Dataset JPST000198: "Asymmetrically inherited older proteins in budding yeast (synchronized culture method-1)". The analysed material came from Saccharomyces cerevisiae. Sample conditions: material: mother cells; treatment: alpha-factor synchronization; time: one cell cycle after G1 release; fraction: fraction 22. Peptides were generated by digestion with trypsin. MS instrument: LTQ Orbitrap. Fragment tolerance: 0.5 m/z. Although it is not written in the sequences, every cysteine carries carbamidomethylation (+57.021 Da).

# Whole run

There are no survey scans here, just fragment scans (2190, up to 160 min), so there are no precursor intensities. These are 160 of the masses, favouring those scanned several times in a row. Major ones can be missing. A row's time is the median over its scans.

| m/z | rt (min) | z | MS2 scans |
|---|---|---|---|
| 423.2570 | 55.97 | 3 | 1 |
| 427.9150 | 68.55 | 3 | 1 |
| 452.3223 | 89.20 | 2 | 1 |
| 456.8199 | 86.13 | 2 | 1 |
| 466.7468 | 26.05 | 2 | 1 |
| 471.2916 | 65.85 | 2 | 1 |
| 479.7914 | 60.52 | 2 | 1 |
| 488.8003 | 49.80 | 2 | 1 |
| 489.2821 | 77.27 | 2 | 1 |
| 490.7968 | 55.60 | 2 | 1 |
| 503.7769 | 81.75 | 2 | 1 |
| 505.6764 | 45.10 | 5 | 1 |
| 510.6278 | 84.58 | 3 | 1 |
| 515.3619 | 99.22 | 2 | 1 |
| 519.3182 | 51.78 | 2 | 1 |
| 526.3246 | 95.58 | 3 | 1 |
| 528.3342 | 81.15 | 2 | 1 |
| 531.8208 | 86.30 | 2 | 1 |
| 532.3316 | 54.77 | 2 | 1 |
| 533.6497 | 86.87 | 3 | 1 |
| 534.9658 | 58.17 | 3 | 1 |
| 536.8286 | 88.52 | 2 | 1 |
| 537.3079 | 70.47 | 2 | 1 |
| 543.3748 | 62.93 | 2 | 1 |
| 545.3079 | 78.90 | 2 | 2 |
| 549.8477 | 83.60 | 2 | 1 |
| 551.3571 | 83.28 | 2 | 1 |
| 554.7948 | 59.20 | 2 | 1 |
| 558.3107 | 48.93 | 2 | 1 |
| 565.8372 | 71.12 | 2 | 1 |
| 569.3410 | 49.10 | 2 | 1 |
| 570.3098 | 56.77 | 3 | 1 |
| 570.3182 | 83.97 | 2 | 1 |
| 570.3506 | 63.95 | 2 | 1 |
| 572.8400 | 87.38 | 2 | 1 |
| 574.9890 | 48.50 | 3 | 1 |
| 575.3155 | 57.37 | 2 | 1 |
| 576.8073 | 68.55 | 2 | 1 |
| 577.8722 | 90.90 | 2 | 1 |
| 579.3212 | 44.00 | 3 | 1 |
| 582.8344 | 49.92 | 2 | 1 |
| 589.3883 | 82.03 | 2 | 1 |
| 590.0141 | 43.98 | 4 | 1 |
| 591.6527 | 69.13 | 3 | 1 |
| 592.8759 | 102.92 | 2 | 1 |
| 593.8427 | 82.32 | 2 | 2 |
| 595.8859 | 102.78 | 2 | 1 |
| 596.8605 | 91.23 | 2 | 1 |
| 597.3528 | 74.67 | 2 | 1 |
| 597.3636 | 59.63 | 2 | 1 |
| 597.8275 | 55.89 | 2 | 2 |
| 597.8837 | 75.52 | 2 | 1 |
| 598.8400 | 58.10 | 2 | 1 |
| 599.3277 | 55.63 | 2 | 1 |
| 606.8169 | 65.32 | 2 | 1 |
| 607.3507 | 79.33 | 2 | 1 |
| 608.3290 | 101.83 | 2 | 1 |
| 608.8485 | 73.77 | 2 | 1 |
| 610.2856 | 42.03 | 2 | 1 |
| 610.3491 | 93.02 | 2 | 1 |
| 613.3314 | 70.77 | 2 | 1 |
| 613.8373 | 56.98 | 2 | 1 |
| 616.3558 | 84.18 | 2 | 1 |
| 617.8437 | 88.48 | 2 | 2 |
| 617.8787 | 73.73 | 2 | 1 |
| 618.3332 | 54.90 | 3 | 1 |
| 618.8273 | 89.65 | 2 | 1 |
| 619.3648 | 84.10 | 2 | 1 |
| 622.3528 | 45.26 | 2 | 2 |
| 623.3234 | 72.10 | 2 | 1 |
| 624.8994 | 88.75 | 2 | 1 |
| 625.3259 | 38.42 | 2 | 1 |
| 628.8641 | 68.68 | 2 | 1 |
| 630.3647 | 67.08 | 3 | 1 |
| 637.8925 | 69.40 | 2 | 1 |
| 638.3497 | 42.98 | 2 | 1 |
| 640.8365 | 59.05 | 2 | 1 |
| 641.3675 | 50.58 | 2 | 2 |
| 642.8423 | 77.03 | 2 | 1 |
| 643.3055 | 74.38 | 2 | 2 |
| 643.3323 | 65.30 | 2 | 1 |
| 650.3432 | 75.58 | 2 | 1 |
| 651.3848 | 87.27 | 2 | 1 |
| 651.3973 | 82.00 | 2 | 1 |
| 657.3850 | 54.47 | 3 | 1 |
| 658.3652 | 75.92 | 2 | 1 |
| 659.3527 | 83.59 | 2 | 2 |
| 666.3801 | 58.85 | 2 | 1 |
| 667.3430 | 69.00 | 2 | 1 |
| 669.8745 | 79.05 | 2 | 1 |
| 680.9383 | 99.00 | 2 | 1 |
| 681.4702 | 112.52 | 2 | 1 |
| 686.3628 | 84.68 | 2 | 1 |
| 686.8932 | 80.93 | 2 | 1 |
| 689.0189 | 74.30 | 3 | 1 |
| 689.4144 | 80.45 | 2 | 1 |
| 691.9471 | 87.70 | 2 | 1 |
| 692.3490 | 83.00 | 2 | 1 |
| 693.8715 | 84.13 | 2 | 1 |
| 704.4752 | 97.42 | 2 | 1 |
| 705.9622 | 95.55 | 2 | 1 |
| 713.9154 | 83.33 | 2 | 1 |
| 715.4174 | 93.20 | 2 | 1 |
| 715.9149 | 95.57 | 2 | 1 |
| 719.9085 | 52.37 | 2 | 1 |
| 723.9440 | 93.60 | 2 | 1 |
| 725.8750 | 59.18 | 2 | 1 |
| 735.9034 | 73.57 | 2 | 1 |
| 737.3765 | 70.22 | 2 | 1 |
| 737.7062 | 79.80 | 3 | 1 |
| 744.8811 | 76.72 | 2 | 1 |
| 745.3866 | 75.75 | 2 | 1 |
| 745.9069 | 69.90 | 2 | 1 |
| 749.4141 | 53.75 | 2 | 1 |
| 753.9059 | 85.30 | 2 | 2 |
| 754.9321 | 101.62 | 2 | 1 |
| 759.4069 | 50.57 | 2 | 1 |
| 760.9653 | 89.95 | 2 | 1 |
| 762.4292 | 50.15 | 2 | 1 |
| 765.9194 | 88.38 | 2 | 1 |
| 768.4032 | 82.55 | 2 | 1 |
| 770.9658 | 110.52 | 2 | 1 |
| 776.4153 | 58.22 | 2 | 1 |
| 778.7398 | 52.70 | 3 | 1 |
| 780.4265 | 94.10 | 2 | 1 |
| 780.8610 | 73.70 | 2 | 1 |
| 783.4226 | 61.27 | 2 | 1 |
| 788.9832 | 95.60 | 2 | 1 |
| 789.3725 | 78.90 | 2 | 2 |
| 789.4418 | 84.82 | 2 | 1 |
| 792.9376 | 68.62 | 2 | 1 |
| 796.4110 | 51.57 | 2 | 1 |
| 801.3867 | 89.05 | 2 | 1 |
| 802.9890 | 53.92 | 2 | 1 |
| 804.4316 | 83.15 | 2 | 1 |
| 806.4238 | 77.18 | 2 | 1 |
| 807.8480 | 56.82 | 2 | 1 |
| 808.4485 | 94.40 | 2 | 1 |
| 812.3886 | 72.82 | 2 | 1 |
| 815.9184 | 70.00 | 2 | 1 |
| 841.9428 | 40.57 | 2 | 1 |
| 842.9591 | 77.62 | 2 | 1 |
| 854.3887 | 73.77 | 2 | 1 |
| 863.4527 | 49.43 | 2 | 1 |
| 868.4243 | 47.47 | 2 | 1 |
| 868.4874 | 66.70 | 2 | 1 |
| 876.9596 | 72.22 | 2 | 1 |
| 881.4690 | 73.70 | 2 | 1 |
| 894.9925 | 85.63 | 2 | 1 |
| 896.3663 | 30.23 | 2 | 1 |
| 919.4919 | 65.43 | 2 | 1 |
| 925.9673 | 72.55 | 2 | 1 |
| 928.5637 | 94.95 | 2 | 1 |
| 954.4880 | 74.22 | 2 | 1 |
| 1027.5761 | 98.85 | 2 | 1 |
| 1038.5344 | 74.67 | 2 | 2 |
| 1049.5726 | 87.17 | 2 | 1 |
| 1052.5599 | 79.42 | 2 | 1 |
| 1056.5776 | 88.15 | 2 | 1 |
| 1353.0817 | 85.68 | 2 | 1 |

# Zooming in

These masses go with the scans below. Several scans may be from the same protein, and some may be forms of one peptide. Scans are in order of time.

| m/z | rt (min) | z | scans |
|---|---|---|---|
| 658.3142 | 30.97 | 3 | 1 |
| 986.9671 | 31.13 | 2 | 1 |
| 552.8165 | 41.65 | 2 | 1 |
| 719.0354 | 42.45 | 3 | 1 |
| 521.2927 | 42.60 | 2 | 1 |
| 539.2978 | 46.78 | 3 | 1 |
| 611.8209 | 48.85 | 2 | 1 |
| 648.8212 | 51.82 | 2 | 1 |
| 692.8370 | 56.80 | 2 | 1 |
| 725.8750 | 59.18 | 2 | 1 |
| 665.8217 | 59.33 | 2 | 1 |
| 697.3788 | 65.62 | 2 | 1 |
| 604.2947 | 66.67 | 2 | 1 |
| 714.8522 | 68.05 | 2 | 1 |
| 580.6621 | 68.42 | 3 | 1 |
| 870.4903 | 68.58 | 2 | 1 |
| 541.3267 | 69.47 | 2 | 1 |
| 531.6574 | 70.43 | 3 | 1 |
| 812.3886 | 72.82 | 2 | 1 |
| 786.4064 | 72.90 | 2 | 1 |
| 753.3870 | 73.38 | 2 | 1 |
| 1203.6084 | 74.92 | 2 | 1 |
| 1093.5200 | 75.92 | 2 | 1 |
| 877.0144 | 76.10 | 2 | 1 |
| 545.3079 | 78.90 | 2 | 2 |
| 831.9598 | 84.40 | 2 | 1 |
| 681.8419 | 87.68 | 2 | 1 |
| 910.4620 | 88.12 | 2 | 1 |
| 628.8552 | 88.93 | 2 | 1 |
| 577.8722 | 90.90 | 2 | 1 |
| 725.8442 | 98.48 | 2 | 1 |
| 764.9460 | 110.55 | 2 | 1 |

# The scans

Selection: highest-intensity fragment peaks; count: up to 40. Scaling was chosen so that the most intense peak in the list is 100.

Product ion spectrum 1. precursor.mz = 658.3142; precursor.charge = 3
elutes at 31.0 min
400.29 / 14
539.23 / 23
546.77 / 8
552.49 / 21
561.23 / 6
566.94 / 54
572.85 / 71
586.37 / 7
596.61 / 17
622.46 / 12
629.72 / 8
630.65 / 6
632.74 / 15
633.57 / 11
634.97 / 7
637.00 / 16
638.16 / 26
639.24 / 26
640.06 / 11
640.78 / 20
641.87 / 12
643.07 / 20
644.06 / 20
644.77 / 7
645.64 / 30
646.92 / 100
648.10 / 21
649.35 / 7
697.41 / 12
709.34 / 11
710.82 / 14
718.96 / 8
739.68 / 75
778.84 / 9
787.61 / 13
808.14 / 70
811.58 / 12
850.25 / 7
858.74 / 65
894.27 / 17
Explained peaks: 400.29 (y3) | 697.41 (y5) | 632.74 (y10²⁺) | 710.82 (y11²⁺) | 739.68 (y12²⁺) | 808.14 (y13²⁺) | 539.23 (y13³⁺) | 858.74 (y14²⁺) | 894.27 (y15²⁺) | 596.61 (y15³⁺) | 709.34 (b6) | 718.96 (b12²⁺) | 787.61 (b13²⁺) | 572.85 (y14³⁺ or b10-H2O²⁺)
Interpretation: WATHGRPEQVNCHPQR (99%)

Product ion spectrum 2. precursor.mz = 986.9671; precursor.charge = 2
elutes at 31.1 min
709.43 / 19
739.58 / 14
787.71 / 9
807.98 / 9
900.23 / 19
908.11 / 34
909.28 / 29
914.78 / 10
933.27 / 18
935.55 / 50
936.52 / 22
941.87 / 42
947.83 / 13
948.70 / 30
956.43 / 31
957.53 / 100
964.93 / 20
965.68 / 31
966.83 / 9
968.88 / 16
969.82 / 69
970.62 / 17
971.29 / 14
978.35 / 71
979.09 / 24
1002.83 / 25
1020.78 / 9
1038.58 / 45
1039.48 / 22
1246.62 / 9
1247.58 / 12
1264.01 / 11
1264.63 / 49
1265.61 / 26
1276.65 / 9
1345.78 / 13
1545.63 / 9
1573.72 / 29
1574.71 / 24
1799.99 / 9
The same neutral mass as scan 1, at another charge and at about the same time. Recurring here: scan 1's b6, y12²⁺ and y13²⁺.
Explained peaks: 1038.58 (y8) | 1264.63 (y10) | 739.58 (y12²⁺) | 807.98 (y13²⁺) | 709.43 (b6) | 935.55 (b8) | 1276.65 (b11) | 1573.72 (b13) | 1246.62 (y10-H2O) | 1247.58 (y10-NH3) | 978.35 (parent-H2O²⁺) | 936.52 (b8 iso1) | 1039.48 (y8 iso1) | 1265.61 (y10 iso1) | 1574.71 (b13 iso1)
Interpretation: WATHGRPEQVNCHPQR (90%)

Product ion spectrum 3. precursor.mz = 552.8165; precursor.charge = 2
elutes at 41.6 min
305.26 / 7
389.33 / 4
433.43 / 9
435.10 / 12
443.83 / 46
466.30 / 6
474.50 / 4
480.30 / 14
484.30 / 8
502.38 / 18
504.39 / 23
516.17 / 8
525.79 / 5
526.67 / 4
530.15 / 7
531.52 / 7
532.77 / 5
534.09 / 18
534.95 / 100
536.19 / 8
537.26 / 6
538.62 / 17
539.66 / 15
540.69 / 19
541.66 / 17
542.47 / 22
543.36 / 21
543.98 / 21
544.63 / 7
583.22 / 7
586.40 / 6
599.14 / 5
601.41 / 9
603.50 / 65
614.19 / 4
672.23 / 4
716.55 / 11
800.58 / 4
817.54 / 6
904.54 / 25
Explained peaks: 305.26 (y3) | 433.43 (y4) | 504.39 (y5) | 603.50 (y6) | 716.55 (y7) | 817.54 (y8) | 904.54 (y9) | 389.33 (b4) | 502.38 (b5) | 601.41 (b6) | 586.40 (y6-NH3) | 443.83 (y9-H2O²⁺) | 484.30 (b5-H2O) | 543.98 (parent-H2O²⁺)
Interpretation: ISSTIVAQSAK (99%)

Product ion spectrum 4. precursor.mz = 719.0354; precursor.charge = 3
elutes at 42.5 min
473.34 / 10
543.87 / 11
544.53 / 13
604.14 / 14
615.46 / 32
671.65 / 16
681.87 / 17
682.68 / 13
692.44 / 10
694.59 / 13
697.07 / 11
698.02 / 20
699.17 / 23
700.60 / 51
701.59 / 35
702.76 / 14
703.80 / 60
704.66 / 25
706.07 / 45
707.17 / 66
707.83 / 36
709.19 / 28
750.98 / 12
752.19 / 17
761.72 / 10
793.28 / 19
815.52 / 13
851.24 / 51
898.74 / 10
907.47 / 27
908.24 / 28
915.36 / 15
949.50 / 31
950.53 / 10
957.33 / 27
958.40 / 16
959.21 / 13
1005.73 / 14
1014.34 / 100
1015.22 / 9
Explained peaks: 793.28 (y8) | 949.50 (y10) | 543.87 (y11²⁺) | 700.60 (y15²⁺) | 750.98 (y16²⁺) | 815.52 (y17²⁺) | 851.24 (y18²⁺) | 907.47 (y19²⁺) | 957.33 (y20²⁺) | 1014.34 (y21²⁺) | 681.87 (b14²⁺) | 604.14 (b12²⁺ or y6-NH3) | 950.53 (y10 iso1)
Interpretation: KNVIAETGAGQHGVATATACAK (99%)

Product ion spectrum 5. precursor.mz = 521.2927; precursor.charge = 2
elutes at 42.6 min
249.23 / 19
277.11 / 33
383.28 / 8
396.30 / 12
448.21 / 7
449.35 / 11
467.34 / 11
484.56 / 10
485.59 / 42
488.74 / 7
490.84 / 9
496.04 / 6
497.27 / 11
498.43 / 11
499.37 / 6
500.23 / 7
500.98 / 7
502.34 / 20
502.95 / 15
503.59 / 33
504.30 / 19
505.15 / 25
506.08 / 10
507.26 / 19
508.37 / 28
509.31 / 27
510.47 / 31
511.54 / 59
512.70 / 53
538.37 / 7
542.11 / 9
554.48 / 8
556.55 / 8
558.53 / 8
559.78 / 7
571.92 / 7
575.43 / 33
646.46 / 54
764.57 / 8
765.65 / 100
Explained peaks: none made
Interpretation: not identified

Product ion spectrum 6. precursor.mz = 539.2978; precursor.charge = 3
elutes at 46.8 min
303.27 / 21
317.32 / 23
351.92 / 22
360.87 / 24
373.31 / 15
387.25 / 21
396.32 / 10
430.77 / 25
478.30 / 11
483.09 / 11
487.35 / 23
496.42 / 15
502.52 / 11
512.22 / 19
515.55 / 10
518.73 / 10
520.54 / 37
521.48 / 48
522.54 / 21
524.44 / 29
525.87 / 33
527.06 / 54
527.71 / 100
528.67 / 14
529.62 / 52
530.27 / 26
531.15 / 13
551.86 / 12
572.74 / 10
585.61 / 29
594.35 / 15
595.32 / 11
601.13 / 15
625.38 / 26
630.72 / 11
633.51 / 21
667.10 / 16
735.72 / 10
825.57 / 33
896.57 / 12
Explained peaks: 512.22 (y4) | 825.57 (y7) | 896.57 (y8) | 633.51 (b5) | 317.32 (b5²⁺) | 360.87 (b6²⁺) | 396.32 (b7²⁺) | 735.72 (b13²⁺) | 478.30 (b4-H2O) | 496.42 (b4 or b9²⁺) | 625.38 (y5 or y11²⁺)
Interpretation: IRPEHSASILTYTK (99%)

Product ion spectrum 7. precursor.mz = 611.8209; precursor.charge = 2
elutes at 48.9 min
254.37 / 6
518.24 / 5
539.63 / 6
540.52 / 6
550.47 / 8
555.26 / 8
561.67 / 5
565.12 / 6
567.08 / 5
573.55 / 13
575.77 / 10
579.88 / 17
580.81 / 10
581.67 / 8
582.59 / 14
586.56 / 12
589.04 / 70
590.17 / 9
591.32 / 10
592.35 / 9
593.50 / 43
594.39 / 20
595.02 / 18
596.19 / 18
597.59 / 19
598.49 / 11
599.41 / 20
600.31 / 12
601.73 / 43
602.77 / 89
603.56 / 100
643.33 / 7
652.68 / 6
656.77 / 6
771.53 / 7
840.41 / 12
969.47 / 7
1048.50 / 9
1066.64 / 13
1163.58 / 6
Explained peaks: 840.41 (y6) | 969.47 (y7) | 1066.64 (y8) | 254.37 (b2) | 643.33 (b5) | 771.53 (b6) | 1048.50 (b8) | 602.77 (parent-H2O²⁺)
Interpretation: RPEIFQYNR (99%)

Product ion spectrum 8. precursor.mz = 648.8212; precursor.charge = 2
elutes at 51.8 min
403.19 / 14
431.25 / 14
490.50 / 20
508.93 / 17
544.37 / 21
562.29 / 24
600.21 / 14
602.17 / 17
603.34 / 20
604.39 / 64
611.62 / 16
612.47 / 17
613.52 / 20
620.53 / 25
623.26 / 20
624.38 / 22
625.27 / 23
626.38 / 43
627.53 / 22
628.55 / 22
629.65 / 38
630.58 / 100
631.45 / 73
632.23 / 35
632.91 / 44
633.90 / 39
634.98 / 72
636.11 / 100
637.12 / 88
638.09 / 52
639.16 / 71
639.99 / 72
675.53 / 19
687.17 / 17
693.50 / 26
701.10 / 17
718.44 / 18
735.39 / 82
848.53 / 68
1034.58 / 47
Explained peaks: 403.19 (y3) | 604.39 (y5) | 735.39 (y6) | 848.53 (y7) | 1034.58 (y9) | 562.29 (b5) | 693.50 (b6) | 508.93 (y9-H2O²⁺) | 431.25 (b4-H2O) | 544.37 (b5-H2O) | 675.53 (b6-H2O) | 639.99 (parent-H2O²⁺)
Interpretation: VYSVIMNSNNR (99%)

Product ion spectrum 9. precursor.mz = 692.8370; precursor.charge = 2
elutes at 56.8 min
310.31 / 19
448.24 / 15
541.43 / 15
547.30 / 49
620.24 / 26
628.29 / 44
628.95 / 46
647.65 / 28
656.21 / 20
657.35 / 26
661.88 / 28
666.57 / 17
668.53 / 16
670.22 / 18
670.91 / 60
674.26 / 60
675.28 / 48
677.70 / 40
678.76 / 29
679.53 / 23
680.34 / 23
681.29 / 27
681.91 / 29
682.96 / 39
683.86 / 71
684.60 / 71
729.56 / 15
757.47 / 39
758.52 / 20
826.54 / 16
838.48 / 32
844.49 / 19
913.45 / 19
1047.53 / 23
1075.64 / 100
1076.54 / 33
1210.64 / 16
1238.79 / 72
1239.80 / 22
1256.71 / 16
Explained peaks: 310.31 (y2) | 628.29 (y5) | 838.48 (y7) | 547.30 (b4) | 757.47 (b6) | 844.49 (b7) | 1075.64 (b9) | 826.54 (b7-H2O) | 1047.53 (a9) | 541.43 (y4 or y9-H2O²⁺) | 1210.64 (y10-H2O or a10) | 683.86 (parent-H2O²⁺) | 758.52 (b6 iso1) | 1076.54 (b9 iso1)
Interpretation: REFNPLSCAYK (99%)

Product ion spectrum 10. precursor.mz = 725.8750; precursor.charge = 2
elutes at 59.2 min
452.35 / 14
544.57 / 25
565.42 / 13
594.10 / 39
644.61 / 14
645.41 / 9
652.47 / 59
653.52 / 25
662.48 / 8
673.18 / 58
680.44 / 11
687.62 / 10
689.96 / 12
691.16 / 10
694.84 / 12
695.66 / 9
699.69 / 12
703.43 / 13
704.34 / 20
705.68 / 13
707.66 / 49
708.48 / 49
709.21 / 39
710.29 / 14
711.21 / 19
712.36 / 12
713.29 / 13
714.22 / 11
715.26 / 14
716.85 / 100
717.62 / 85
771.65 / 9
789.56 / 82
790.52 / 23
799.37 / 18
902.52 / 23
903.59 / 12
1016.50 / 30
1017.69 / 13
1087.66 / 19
Explained peaks: 452.35 (y3) | 565.42 (y4) | 652.47 (y5) | 789.56 (y6) | 902.52 (y7) | 1016.50 (y8) | 1087.66 (y9) | 544.57 (y9²⁺) | 594.10 (y10²⁺) | 644.61 (y11²⁺) | 662.48 (b6) | 799.37 (b7) | 716.85 (parent-H2O²⁺) | 653.52 (y5 iso1) | 790.52 (y6 iso1) | 903.59 (y7 iso1) | 1017.69 (y8 iso1)
Interpretation: YTVANLHSLNYR (99%)

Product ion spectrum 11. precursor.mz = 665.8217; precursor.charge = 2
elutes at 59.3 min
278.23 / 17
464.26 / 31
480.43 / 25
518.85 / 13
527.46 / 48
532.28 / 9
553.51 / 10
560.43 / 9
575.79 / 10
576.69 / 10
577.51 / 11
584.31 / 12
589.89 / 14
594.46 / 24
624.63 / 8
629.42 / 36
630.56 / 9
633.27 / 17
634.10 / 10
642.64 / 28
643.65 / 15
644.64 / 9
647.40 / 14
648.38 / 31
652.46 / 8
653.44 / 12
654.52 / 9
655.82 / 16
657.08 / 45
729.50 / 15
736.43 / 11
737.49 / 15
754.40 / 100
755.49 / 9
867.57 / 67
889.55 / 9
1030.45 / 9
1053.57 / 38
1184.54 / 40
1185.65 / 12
Explained peaks: 480.43 (y4) | 594.46 (y5) | 754.40 (y6) | 867.57 (y7) | 1053.57 (y8) | 527.46 (y8²⁺) | 278.23 (b2) | 464.26 (b3) | 737.49 (b5) | 1184.54 (b9) | 736.43 (y6-H2O) | 560.43 (b4-NH3) | 577.51 (b4 or y5-NH3) | 657.08 (parent-H2O²⁺) | 755.49 (y6 iso1) | 1185.65 (b9 iso1)
Interpretation: YNWICNPVHK (99%)

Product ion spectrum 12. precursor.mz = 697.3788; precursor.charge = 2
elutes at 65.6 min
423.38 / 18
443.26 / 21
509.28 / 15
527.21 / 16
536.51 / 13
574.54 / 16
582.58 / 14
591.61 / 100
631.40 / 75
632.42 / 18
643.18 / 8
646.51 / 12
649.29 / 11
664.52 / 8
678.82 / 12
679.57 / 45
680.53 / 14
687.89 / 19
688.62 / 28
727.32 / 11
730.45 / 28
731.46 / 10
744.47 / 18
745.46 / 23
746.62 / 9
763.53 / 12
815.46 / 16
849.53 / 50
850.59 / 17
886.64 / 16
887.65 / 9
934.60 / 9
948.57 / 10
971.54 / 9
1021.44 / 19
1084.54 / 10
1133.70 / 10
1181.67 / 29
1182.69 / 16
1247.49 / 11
Explained peaks: 423.38 (y3) | 536.51 (y4) | 934.60 (y8) | 1021.44 (y9) | 1181.67 (y10) | 591.61 (y10²⁺) | 574.54 (b5) | 745.46 (b7) | 971.54 (b9) | 1084.54 (b10) | 631.40 (y5-H2O) | 727.32 (b7-H2O) | 632.42 (y5-H2O iso1) | 746.62 (b7 iso1) | 1182.69 (y10 iso1)
Interpretation: IVCSNNGLILYK (99%)

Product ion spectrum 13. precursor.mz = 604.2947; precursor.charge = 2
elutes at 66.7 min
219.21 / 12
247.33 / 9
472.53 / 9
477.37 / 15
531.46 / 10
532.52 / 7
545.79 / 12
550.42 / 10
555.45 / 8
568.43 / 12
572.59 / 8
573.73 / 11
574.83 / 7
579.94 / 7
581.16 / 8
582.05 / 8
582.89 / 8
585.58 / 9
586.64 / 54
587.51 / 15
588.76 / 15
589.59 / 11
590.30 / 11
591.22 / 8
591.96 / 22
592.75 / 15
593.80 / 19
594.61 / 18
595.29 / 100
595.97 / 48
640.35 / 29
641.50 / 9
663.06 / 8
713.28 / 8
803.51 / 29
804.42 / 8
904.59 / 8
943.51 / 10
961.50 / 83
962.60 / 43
Explained peaks: 477.37 (y4) | 640.35 (y5) | 803.51 (y6) | 904.59 (y7) | 961.50 (y8) | 247.33 (b2) | 568.43 (b5) | 943.51 (y8-H2O) | 472.53 (y8-H2O²⁺) | 550.42 (b5-H2O) | 713.28 (b6-H2O) | 219.21 (a2) | 595.29 (parent-H2O²⁺) | 641.50 (y5 iso1) | 804.42 (y6 iso1) | 962.60 (y8 iso1)
Interpretation: VFGTYYGCLK (99%)

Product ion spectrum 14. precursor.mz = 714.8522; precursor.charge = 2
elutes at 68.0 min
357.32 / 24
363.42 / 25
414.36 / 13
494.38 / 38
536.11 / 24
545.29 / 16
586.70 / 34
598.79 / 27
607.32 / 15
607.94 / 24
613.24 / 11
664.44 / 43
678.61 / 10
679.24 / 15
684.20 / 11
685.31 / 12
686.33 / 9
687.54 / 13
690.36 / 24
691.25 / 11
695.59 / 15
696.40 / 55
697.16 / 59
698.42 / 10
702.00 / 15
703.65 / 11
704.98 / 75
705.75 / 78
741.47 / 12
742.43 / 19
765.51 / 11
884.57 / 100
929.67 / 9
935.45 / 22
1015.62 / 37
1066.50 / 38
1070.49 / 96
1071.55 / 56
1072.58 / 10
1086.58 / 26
Explained peaks: 363.42 (y3) | 494.38 (y4) | 607.32 (y5) | 664.44 (y6) | 884.57 (y8) | 1015.62 (y9) | 1086.58 (y10) | 607.94 (y11²⁺) | 414.36 (b4) | 545.29 (b5) | 765.51 (b7) | 935.45 (b9) | 1066.50 (b10) | 690.36 (b6-H2O) | 705.75 (parent-H2O²⁺) | 691.25 (b6-H2O iso1)
Interpretation: ITQAMYGGLMSTR (99%)

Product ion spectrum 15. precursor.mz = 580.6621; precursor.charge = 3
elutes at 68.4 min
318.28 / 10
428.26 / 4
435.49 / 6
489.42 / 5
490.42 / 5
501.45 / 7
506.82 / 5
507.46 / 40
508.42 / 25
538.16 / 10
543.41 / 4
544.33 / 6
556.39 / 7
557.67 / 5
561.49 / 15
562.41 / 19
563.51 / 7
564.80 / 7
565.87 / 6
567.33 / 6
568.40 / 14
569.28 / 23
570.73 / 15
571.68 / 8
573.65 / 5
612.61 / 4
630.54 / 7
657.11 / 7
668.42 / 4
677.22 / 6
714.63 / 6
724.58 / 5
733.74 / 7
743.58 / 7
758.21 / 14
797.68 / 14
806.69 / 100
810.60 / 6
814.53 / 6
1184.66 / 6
Explained peaks: 501.45 (y4) | 630.54 (y5) | 743.58 (y6) | 814.53 (y7) | 544.33 (y9²⁺) | 1184.66 (y10) | 657.11 (y11²⁺) | 714.63 (y12²⁺) | 758.21 (y13²⁺) | 806.69 (y14²⁺) | 538.16 (y14³⁺) | 428.26 (b4) | 556.39 (b5) | 677.22 (b12²⁺) | 733.74 (b13²⁺) | 318.28 (b6-H2O²⁺) | 490.42 (b9-H2O²⁺) | 724.58 (b13-H2O²⁺) | 797.68 (b14²⁺ or y14-H2O²⁺)
Interpretation: KPSDKPLCAIELLQK (99%)

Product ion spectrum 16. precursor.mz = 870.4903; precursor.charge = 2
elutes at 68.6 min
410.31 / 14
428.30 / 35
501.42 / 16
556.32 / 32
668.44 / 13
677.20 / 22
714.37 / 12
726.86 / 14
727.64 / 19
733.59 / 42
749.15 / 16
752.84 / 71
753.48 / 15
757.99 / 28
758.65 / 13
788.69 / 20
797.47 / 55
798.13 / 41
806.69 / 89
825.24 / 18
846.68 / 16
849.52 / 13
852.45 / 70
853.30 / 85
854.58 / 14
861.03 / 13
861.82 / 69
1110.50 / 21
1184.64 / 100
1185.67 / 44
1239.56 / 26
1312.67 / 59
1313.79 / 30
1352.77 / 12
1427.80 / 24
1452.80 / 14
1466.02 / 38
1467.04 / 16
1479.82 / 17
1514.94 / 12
The same neutral mass as scan 15, at another charge and at about the same time. Recurring here: scan 15's b5, b12²⁺, b13²⁺, y4, y10, y12²⁺, y13²⁺ and y14²⁺.
Explained peaks: 501.42 (y4) | 1184.64 (y10) | 1312.67 (y11) | 1427.80 (y12) | 714.37 (y12²⁺) | 1514.94 (y13) | 757.99 (y13²⁺) | 806.69 (y14²⁺) | 428.30 (b4) | 556.32 (b5) | 1110.50 (b10) | 1239.56 (b11) | 1352.77 (b12) | 677.20 (b12²⁺) | 1466.02 (b13) | 733.59 (b13²⁺) | 410.31 (b4-H2O) | 861.82 (parent-H2O²⁺) | 1185.67 (y10 iso1) | 1313.79 (y11 iso1) | 1467.04 (b13 iso1)
Interpretation: KPSDKPLCAIELLQK (99%)

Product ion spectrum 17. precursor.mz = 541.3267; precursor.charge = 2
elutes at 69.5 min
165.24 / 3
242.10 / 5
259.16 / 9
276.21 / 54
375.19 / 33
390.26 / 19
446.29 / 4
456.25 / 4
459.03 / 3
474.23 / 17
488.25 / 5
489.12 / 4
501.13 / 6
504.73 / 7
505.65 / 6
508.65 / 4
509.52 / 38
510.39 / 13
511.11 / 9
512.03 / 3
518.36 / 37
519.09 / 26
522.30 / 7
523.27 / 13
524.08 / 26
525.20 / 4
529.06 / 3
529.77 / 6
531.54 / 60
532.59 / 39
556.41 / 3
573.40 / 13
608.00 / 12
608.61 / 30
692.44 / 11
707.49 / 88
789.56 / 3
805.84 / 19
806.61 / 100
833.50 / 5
Explained peaks: 509.52 (y4) | 608.61 (y5) | 707.49 (y6) | 806.61 (y7) | 276.21 (b2) | 375.19 (b3) | 474.23 (b4) | 573.40 (b5) | 789.56 (y7-NH3) | 259.16 (b2-NH3) | 456.25 (b4-H2O) | 556.41 (b5-NH3) | 446.29 (a4) | 510.39 (y4 iso1)
Interpretation: FQVVVLNTR[Label:13C(6)] (99%)

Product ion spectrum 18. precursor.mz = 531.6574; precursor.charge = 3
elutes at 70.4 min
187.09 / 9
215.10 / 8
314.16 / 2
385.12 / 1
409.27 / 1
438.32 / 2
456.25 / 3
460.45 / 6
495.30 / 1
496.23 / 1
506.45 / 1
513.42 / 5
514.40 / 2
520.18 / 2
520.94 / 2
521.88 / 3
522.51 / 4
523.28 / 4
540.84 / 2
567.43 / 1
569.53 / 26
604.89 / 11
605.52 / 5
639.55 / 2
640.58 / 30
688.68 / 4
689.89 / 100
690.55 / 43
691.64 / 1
Explained peaks: 569.53 (y11²⁺) | 604.89 (y12²⁺) | 640.58 (y13²⁺) | 689.89 (y14²⁺) | 215.10 (b2) | 314.16 (b3) | 456.25 (b5) | 513.42 (b6) | 438.32 (b5-H2O) | 187.09 (a2) | 514.40 (b6 iso1)
Interpretation: TIVAAGPGSVLVIHPR[Label:13C(6)] (90%)

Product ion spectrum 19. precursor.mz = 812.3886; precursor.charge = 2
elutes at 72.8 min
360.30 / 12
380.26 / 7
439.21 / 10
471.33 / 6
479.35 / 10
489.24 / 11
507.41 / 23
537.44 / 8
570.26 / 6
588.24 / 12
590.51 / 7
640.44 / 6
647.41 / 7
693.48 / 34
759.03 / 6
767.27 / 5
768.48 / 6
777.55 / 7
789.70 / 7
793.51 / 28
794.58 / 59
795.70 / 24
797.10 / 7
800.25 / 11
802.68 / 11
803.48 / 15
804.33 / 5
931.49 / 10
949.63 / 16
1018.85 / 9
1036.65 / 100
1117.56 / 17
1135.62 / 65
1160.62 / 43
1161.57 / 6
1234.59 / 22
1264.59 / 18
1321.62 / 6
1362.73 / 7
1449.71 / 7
Explained peaks: 360.30 (y4) | 507.41 (y5) | 693.48 (y6) | 949.63 (y8) | 1036.65 (y9) | 1135.62 (y10) | 1234.59 (y11) | 1362.73 (y13) | 489.24 (b5) | 588.24 (b6) | 931.49 (b9) | 1117.56 (b10) | 1264.59 (b11) | 1321.62 (b12) | 1449.71 (b14) | 471.33 (b5-H2O) | 570.26 (b6-H2O) | 647.41 (a7)
Interpretation: CTGAVVSQQWFGGAR (99%)

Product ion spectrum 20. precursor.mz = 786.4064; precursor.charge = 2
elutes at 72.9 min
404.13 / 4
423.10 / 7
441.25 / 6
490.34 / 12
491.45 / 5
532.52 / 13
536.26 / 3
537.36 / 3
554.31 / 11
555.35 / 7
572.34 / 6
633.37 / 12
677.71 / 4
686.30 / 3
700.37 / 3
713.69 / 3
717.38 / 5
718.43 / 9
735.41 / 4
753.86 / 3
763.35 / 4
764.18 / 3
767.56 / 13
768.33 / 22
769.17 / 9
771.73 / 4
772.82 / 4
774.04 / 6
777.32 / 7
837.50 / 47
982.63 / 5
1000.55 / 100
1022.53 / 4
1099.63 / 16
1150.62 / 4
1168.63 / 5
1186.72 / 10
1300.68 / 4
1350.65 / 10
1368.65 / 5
Explained peaks: 532.52 (y6) | 633.37 (y7) | 837.50 (y9) | 1000.55 (y10) | 1099.63 (y11) | 1186.72 (y12) | 1300.68 (y13) | 686.30 (y14²⁺) | 572.34 (b6) | 735.41 (b7) | 1368.65 (b14) | 763.35 (y8-NH3) | 982.63 (y10-H2O) | 554.31 (b6-H2O) | 717.38 (b7-H2O) | 718.43 (b7-NH3) | 1022.53 (b10-H2O) | 1150.62 (b12-H2O) | 1350.65 (b14-H2O)
Interpretation: ISANSVYGFTGATVGK (99%)

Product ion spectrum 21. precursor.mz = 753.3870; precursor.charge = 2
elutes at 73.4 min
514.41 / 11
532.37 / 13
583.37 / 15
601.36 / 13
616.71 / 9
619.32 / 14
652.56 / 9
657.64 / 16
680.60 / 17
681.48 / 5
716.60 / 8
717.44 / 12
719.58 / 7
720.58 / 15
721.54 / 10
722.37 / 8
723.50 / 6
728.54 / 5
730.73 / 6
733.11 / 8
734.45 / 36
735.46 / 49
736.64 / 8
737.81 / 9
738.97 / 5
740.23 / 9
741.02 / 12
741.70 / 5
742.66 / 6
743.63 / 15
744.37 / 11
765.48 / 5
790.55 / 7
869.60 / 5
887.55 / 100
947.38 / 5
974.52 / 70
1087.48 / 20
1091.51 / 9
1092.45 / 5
Explained peaks: 790.55 (y8) | 887.55 (y9) | 974.52 (y10) | 1087.48 (y11) | 532.37 (b5) | 619.32 (b6) | 869.60 (y9-H2O) | 514.41 (b5-H2O) | 601.36 (b6-H2O) | 744.37 (parent-H2O²⁺)
Interpretation: SPSFLSPGPSMATVK (90%)

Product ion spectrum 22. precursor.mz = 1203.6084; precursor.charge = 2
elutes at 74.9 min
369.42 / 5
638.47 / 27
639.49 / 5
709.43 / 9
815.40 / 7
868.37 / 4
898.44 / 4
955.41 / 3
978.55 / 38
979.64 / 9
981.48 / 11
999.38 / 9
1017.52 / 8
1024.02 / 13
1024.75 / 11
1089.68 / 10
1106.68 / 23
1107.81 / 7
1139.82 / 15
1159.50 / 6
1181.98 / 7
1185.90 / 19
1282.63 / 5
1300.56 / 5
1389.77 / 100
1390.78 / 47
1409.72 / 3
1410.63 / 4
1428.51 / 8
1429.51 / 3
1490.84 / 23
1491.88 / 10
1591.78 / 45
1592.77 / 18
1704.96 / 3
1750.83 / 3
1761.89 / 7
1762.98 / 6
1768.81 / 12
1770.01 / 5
Explained peaks: 369.42 (y3) | 638.47 (y6) | 709.43 (y7) | 978.55 (y10) | 1106.68 (y11) | 1389.77 (y14) | 1490.84 (y15) | 1591.78 (y16) | 1704.96 (y17) | 1761.89 (y18) | 1024.02 (y21²⁺) | 815.40 (b8) | 1017.52 (b10) | 1300.56 (b13) | 1768.81 (b18) | 898.44 (b9-H2O) | 999.38 (b10-H2O) | 1282.63 (b13-H2O) | 1410.63 (b14-H2O) | 1750.83 (b18-H2O) | 1089.68 (y22²⁺ or y11-NH3) | 639.49 (y6 iso1) | 979.64 (y10 iso1) | 1107.81 (y11 iso1) | 1390.78 (y14 iso1) | 1491.88 (y15 iso1) | 1592.77 (y16 iso1) | 1762.98 (y18 iso1) | 1770.01 (b18 iso1)
Interpretation: MPMPTSGITTPSVQPTAAPATPPR (99%)

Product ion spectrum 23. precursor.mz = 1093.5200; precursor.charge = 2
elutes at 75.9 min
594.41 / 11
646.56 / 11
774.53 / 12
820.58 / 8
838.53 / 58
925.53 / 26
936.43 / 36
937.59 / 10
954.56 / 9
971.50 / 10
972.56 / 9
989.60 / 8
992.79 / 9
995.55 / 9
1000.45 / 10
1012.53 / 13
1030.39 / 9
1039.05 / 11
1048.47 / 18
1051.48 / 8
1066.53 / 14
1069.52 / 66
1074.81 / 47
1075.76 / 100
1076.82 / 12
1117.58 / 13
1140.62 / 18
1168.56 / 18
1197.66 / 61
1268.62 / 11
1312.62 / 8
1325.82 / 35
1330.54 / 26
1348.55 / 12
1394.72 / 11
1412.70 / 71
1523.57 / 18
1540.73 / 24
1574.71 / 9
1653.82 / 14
Explained peaks: 594.41 (y6) | 838.53 (y8) | 925.53 (y9) | 1012.53 (y10) | 1069.52 (y11) | 1140.62 (y12) | 1197.66 (y13) | 1268.62 (y14) | 1325.82 (y15) | 1412.70 (y16) | 1540.73 (y17) | 1653.82 (y18) | 646.56 (b6) | 774.53 (b7) | 989.60 (b10) | 1117.58 (b12) | 1348.55 (b15) | 820.58 (y8-H2O) | 995.55 (y10-NH3) | 1051.48 (y11-H2O) | 1394.72 (y16-H2O) | 971.50 (b10-H2O) | 1574.71 (b17-H2O)
Interpretation: SPFSNLQSGAGAGSSPFGTTTSK (99%)

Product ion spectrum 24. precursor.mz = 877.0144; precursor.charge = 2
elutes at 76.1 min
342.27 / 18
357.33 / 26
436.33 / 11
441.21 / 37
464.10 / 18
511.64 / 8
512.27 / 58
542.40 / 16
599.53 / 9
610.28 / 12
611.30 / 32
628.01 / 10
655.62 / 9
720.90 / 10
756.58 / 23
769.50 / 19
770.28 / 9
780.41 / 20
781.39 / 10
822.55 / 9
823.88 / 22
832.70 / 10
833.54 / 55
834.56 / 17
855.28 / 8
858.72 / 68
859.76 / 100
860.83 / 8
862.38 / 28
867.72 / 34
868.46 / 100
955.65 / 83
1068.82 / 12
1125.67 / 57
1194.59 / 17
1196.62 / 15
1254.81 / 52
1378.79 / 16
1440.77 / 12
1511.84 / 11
Explained peaks: 357.33 (y3) | 542.40 (y5) | 655.62 (y6) | 769.50 (y7) | 955.65 (y9) | 1068.82 (y10) | 1125.67 (y11) | 1254.81 (y12) | 628.01 (y12²⁺) | 1440.77 (y14) | 720.90 (y14²⁺) | 1511.84 (y15) | 756.58 (y15²⁺) | 610.28 (b6-H2O) | 611.30 (b6-NH3) | 780.41 (b8-H2O) | 1194.59 (b12-NH3) | 1378.79 (b14-H2O) | 867.72 (parent-H2O²⁺)
Interpretation: QIASVEGISVNLGKPIK (99%)

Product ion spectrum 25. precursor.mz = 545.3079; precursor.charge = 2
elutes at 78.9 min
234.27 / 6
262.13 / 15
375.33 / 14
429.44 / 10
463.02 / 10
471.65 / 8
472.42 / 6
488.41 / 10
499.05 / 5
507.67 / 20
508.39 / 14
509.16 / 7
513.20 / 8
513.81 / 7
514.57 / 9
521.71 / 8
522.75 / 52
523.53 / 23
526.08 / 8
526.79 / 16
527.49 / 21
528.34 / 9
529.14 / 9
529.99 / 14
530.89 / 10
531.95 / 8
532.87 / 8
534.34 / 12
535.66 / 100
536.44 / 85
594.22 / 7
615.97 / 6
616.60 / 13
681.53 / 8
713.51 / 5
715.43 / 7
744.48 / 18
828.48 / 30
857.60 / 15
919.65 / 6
Explained peaks: 262.13 (y2) | 375.33 (y3) | 488.41 (y4) | 744.48 (y6) | 857.60 (y7) | 429.44 (y7²⁺) | 715.43 (b6) | 828.48 (b7)
Interpretation: MTLQQIISR (99%)

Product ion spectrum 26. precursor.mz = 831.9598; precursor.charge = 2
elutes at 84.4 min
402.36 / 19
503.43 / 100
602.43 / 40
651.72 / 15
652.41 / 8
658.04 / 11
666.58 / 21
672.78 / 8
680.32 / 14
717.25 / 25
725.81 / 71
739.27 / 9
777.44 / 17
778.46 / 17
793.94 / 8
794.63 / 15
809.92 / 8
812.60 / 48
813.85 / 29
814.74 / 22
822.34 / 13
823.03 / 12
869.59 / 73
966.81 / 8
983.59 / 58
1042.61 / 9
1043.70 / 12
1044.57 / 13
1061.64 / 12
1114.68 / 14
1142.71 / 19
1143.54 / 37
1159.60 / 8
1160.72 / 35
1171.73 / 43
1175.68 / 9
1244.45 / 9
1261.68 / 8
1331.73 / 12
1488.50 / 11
Explained peaks: 402.36 (y3) | 602.43 (y5) | 1171.73 (y10) | 1061.64 (b9) | 1261.68 (b11) | 1043.70 (b9-H2O) | 1044.57 (b9-NH3) | 717.25 (b6-H2O or y12²⁺) | 823.03 (parent-H2O²⁺)
Interpretation: KTDFDKNLVLSNIR (90%)

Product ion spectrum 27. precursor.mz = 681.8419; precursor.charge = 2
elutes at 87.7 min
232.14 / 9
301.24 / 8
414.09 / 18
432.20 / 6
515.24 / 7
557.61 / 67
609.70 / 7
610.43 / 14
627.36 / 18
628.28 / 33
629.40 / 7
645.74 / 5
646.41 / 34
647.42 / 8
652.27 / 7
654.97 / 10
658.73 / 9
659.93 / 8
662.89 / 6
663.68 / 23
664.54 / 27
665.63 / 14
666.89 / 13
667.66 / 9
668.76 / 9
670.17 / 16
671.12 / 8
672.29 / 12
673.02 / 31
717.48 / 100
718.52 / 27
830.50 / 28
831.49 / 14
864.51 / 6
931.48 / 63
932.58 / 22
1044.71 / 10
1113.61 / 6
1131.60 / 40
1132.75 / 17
Explained peaks: 717.48 (y5) | 830.50 (y6) | 931.48 (y7) | 1044.71 (y8) | 1131.60 (y9) | 232.14 (b2) | 432.20 (b4) | 646.41 (b6) | 1113.61 (y9-H2O) | 557.61 (y9-H2O²⁺) | 301.24 (b3-H2O) | 414.09 (b4-H2O) | 515.24 (b5-H2O) | 628.28 (b6-H2O) | 673.02 (parent-H2O²⁺) | 629.40 (b6-H2O iso1) | 647.42 (b6 iso1) | 718.52 (y5 iso1) | 831.49 (y6 iso1) | 932.58 (y7 iso1) | 1132.75 (y9 iso1)
Interpretation: ACSITIPYFYK (99%)

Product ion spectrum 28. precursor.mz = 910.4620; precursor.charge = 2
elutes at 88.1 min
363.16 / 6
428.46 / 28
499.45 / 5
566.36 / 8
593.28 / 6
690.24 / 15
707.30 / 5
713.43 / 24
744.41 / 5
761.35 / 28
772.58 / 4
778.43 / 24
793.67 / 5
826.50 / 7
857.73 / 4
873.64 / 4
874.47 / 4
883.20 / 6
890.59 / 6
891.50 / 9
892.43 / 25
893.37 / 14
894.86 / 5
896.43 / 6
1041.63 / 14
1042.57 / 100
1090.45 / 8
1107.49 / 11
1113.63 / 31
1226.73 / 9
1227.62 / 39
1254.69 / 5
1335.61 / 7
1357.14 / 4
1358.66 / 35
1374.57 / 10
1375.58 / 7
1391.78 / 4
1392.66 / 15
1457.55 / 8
Explained peaks: 1042.57 (y9) | 1113.63 (y10) | 1227.62 (y11) | 1358.66 (y12) | 793.67 (y14²⁺) | 363.16 (b3) | 593.28 (b5) | 707.30 (b6) | 778.43 (b7) | 690.24 (b6-NH3) | 761.35 (b7-NH3) | 1391.78 (b12-NH3)
Interpretation: YAQVMNAPLIFCSTAK[Label:13C(6)] (90%)

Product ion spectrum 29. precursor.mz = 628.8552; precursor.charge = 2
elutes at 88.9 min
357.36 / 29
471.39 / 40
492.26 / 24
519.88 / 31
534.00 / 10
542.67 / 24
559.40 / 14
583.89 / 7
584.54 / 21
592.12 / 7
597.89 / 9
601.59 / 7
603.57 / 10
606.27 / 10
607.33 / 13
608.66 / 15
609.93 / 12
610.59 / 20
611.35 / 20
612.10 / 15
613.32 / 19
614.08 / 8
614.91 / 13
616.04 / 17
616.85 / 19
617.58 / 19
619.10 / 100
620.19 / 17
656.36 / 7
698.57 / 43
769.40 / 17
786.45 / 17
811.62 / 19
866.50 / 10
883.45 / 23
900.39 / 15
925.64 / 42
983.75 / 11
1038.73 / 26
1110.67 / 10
Explained peaks: 357.36 (y3) | 471.39 (y4) | 584.54 (y5) | 698.57 (y6) | 811.62 (y7) | 925.64 (y8) | 1038.73 (y9) | 519.88 (y9²⁺) | 559.40 (b5) | 786.45 (b7) | 1110.67 (b10) | 656.36 (b6-NH3) | 769.40 (b7-NH3) | 883.45 (b8-NH3)
Interpretation: SMINLNLNPLK (99%)

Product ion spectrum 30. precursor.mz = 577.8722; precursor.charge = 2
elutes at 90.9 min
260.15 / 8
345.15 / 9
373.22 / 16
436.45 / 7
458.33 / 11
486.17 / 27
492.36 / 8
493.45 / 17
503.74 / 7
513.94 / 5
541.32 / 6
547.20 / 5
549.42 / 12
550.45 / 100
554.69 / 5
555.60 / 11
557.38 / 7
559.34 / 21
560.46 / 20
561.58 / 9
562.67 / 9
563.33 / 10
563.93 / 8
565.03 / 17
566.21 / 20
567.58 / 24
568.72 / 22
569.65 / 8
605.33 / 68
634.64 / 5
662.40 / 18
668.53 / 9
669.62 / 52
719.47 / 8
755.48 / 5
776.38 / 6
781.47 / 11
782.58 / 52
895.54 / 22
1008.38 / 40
Explained peaks: 260.15 (y2) | 373.22 (y3) | 755.48 (y6) | 782.58 (b6) | 895.54 (b7) | 1008.38 (b8)
Interpretation: ENRIIRLLK (90%)

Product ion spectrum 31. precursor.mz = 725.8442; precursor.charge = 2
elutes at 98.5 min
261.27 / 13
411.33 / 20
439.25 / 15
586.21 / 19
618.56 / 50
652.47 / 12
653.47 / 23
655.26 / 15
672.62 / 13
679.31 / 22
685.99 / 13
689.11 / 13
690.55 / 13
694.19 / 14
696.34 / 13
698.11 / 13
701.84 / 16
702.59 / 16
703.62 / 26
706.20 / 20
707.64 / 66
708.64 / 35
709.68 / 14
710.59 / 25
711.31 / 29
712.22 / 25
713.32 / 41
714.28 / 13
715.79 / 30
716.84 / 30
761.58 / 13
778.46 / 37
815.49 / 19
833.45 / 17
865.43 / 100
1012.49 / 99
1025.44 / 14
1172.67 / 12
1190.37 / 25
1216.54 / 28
Explained peaks: 261.27 (y2) | 618.56 (y5) | 778.46 (y6) | 865.43 (y7) | 1012.49 (y8) | 1216.54 (y10) | 652.47 (y11²⁺) | 439.25 (b4) | 586.21 (b5) | 833.45 (b7) | 1190.37 (b10) | 655.26 (b6-H2O) | 1025.44 (b9-H2O) | 1172.67 (b10-H2O) | 411.33 (a4) | 716.84 (parent-H2O²⁺)
Interpretation: FSGFFSCPLFNK (99%)

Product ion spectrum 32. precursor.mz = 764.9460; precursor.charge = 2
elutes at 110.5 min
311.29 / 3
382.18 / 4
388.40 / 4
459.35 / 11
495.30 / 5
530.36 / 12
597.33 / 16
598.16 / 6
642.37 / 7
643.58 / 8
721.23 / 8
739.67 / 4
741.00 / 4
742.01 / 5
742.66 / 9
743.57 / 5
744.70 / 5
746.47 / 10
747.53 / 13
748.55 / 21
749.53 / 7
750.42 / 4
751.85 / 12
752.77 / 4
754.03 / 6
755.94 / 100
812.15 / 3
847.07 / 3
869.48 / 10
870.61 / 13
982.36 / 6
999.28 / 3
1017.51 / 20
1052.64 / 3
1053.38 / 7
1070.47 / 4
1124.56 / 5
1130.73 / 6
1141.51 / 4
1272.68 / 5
Explained peaks: 388.40 (y3) | 459.35 (y4) | 530.36 (y5) | 643.58 (y6) | 742.66 (y7) | 870.61 (y8) | 1017.51 (y9) | 1130.73 (y10) | 1272.68 (y12) | 311.29 (b3-NH3) | 382.18 (b4-NH3) | 495.30 (b5-NH3) | 642.37 (b6-NH3) | 869.48 (b8-NH3) | 1052.64 (b10-H2O) | 755.94 (parent-H2O²⁺) | 743.57 (y7 iso1)
Interpretation: QQAALFQVIAALQK (99%)

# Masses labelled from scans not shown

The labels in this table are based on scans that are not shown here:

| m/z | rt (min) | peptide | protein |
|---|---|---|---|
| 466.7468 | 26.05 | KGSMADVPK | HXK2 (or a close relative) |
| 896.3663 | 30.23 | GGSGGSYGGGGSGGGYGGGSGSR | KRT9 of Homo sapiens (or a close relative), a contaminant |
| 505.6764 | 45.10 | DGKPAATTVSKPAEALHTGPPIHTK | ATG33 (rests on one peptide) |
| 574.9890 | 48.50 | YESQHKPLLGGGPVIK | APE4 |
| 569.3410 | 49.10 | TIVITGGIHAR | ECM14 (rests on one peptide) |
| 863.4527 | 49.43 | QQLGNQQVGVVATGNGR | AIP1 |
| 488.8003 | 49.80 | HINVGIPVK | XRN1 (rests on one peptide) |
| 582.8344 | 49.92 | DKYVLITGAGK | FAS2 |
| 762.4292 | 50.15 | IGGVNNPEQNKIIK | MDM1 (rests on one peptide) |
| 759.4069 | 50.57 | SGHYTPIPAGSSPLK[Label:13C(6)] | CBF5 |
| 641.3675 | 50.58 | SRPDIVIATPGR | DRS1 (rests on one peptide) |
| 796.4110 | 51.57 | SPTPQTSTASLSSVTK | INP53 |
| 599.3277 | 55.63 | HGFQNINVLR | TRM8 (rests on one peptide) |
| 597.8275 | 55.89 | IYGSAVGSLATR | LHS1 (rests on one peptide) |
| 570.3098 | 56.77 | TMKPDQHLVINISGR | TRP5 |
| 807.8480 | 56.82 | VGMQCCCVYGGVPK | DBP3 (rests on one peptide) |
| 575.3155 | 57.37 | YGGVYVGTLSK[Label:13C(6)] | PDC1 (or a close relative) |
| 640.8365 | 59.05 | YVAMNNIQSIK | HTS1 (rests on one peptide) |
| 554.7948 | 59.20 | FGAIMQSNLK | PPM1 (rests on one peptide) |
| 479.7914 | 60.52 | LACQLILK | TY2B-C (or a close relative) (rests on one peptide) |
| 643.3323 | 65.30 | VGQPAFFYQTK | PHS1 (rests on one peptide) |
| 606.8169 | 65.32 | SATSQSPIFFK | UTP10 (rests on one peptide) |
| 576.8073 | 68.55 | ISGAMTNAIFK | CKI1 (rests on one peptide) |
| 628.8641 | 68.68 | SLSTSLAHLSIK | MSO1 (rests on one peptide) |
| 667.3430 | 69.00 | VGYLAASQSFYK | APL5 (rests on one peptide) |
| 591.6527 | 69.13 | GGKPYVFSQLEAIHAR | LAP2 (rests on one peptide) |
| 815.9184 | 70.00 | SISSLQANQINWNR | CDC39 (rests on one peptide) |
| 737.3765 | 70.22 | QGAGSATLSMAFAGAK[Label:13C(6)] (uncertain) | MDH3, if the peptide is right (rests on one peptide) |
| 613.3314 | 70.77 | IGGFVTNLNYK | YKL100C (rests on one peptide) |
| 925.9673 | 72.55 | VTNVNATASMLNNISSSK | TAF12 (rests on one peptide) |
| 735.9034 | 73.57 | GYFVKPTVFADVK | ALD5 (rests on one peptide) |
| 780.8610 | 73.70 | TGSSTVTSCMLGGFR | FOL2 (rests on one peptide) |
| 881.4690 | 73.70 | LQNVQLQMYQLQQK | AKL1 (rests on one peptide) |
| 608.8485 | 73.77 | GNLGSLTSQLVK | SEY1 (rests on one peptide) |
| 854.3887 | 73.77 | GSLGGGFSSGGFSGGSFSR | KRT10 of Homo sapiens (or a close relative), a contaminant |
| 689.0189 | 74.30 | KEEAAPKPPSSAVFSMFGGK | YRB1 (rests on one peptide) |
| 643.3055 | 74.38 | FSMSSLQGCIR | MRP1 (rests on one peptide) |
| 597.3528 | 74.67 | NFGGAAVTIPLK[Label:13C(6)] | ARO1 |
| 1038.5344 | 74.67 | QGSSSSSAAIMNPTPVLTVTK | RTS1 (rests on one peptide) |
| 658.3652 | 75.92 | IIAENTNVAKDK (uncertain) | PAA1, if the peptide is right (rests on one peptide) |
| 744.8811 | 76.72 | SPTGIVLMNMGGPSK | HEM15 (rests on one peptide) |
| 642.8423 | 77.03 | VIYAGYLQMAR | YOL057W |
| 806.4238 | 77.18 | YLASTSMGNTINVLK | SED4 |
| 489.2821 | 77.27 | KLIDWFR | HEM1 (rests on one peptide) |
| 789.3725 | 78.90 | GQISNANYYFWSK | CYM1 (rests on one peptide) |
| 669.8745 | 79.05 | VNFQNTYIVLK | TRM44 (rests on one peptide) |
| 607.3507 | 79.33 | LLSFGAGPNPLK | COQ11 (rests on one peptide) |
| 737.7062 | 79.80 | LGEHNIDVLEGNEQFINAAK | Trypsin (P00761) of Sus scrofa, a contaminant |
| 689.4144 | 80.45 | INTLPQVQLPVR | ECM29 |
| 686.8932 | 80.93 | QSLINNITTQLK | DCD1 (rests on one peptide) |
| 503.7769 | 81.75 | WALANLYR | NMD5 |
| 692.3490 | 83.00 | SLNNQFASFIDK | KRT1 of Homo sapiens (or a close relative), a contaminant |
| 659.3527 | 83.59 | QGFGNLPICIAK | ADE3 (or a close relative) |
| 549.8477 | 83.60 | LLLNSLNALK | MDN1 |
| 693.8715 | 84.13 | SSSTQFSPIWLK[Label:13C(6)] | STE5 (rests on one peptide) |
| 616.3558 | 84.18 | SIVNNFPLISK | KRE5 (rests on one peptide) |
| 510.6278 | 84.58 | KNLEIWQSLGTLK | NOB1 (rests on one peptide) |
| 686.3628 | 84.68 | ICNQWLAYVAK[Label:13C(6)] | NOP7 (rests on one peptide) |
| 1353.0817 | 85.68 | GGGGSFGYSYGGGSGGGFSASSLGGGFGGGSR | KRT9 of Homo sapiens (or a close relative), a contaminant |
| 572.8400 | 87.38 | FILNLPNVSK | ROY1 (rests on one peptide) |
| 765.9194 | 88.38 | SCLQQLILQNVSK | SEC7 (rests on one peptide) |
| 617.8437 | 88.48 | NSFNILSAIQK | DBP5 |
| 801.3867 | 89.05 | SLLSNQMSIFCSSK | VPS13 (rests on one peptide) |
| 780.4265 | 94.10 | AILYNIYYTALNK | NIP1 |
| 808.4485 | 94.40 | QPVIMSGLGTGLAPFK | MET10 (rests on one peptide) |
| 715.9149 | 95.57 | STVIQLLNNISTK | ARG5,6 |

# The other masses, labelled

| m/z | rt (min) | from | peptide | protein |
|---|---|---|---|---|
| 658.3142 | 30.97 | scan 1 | WATHGRPEQVNCHPQR | GFA1 |
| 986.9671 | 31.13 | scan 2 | WATHGRPEQVNCHPQR | GFA1 |
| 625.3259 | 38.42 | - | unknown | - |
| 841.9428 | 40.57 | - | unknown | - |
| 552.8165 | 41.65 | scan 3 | ISSTIVAQSAK | ACC1 (or a close relative) |
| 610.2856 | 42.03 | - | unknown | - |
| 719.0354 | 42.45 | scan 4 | KNVIAETGAGQHGVATATACAK | TRP5 |
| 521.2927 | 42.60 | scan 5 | unknown | - |
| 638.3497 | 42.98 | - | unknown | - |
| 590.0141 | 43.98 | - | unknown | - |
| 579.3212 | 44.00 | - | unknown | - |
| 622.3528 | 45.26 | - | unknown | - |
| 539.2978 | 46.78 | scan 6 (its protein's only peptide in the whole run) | IRPEHSASILTYTK | VID27 (rests on one peptide) |
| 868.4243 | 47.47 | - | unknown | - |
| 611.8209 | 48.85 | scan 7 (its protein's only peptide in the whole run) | RPEIFQYNR | SOK1 (rests on one peptide) |
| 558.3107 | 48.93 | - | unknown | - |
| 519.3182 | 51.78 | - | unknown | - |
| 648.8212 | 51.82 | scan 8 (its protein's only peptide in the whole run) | VYSVIMNSNNR | NUP157 (rests on one peptide) |
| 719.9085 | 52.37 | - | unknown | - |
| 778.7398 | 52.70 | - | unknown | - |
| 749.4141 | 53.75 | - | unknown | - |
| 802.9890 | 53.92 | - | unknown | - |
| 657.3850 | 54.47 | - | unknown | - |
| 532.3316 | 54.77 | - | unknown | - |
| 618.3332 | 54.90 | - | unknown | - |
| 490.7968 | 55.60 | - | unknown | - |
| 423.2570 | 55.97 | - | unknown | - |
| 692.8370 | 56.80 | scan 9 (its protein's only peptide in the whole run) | REFNPLSCAYK | SFH5 (rests on one peptide) |
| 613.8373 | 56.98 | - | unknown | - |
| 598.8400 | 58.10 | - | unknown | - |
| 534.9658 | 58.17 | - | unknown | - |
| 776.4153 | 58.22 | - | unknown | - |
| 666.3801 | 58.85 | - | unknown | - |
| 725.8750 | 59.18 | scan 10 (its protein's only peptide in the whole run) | YTVANLHSLNYR | RFA1 (rests on one peptide) |
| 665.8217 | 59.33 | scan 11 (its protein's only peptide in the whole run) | YNWICNPVHK | RPL15B (rests on one peptide) |
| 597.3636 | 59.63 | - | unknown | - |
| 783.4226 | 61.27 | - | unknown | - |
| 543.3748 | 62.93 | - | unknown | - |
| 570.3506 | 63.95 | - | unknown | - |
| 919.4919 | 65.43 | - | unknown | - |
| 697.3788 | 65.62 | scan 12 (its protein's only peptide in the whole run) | IVCSNNGLILYK | DIA1 (rests on one peptide) |
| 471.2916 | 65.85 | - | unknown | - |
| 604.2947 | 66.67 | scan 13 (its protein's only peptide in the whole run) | VFGTYYGCLK | TAF6 (rests on one peptide) |
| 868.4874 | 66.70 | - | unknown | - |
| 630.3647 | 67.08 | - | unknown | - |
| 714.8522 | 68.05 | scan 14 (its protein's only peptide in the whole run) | ITQAMYGGLMSTR | YER010C (rests on one peptide) |
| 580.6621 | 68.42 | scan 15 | KPSDKPLCAIELLQK | INP53 |
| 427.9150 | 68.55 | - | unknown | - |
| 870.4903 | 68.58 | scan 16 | KPSDKPLCAIELLQK | INP53 |
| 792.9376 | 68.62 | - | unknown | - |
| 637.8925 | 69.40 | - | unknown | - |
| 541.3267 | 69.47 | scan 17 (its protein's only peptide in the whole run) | FQVVVLNTR[Label:13C(6)] | EHT1 (rests on one peptide) |
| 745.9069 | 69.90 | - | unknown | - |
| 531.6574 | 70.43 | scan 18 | TIVAAGPGSVLVIHPR[Label:13C(6)] | COP1 |
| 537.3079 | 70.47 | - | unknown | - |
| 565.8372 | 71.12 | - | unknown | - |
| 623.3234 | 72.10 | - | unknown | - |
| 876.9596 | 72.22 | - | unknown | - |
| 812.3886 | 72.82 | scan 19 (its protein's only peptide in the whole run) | CTGAVVSQQWFGGAR | PUT2 (rests on one peptide) |
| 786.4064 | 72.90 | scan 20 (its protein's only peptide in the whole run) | ISANSVYGFTGATVGK | POL3 (rests on one peptide) |
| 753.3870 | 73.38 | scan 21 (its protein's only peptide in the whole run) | SPSFLSPGPSMATVK | SIP1 (rests on one peptide) |
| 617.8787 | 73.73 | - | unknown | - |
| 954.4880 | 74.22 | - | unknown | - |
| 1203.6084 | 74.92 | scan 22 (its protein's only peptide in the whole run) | MPMPTSGITTPSVQPTAAPATPPR | TIP41 (rests on one peptide) |
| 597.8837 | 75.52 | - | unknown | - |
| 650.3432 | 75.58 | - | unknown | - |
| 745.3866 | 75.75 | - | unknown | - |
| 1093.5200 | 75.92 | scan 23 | SPFSNLQSGAGAGSSPFGTTTSK | NUP42 |
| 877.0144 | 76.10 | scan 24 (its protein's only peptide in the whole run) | QIASVEGISVNLGKPIK | GGA1 (rests on one peptide) |
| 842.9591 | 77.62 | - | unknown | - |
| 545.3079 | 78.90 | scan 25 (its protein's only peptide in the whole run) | MTLQQIISR | TFB1 (rests on one peptide) |
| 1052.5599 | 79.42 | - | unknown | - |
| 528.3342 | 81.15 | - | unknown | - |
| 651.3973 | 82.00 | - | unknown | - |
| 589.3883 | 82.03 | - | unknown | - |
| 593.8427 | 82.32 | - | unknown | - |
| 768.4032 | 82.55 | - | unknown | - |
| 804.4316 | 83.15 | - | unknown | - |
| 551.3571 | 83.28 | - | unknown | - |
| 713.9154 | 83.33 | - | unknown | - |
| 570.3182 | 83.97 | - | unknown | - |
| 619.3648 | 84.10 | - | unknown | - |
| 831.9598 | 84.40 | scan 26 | KTDFDKNLVLSNIR | SED4 |
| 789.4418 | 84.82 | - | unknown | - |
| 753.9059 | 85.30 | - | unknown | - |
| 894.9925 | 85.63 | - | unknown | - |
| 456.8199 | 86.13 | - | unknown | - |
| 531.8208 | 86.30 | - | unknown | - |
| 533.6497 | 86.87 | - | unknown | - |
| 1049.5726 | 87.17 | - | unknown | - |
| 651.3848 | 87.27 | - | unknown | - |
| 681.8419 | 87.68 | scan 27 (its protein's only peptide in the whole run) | ACSITIPYFYK | BUD3 (rests on one peptide) |
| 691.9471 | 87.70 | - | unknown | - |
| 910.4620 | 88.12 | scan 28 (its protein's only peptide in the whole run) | YAQVMNAPLIFCSTAK[Label:13C(6)] | TEM1 (rests on one peptide) |
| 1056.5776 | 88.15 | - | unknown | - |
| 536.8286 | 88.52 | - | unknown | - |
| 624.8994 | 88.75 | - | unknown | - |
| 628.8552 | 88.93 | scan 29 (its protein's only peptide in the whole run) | SMINLNLNPLK | ELP6 (rests on one peptide) |
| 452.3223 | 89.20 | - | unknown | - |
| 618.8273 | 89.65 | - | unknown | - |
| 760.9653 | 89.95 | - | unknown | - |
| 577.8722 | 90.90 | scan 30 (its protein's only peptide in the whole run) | ENRIIRLLK | TRS130 (rests on one peptide) |
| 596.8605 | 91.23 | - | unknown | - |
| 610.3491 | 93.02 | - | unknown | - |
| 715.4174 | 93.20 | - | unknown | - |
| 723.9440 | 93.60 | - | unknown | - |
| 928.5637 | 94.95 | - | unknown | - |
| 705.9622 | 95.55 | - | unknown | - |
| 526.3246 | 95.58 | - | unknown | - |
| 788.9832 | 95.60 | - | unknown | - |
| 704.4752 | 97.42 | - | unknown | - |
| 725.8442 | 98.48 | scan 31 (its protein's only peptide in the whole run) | FSGFFSCPLFNK | STE23 (rests on one peptide) |
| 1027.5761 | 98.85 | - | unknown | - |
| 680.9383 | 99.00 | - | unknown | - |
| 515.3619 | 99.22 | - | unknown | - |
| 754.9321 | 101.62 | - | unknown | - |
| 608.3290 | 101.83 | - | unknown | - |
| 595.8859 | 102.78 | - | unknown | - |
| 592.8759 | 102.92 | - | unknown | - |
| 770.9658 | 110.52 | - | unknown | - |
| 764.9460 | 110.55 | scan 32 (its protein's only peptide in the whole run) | QQAALFQVIAALQK | NRD1 (rests on one peptide) |
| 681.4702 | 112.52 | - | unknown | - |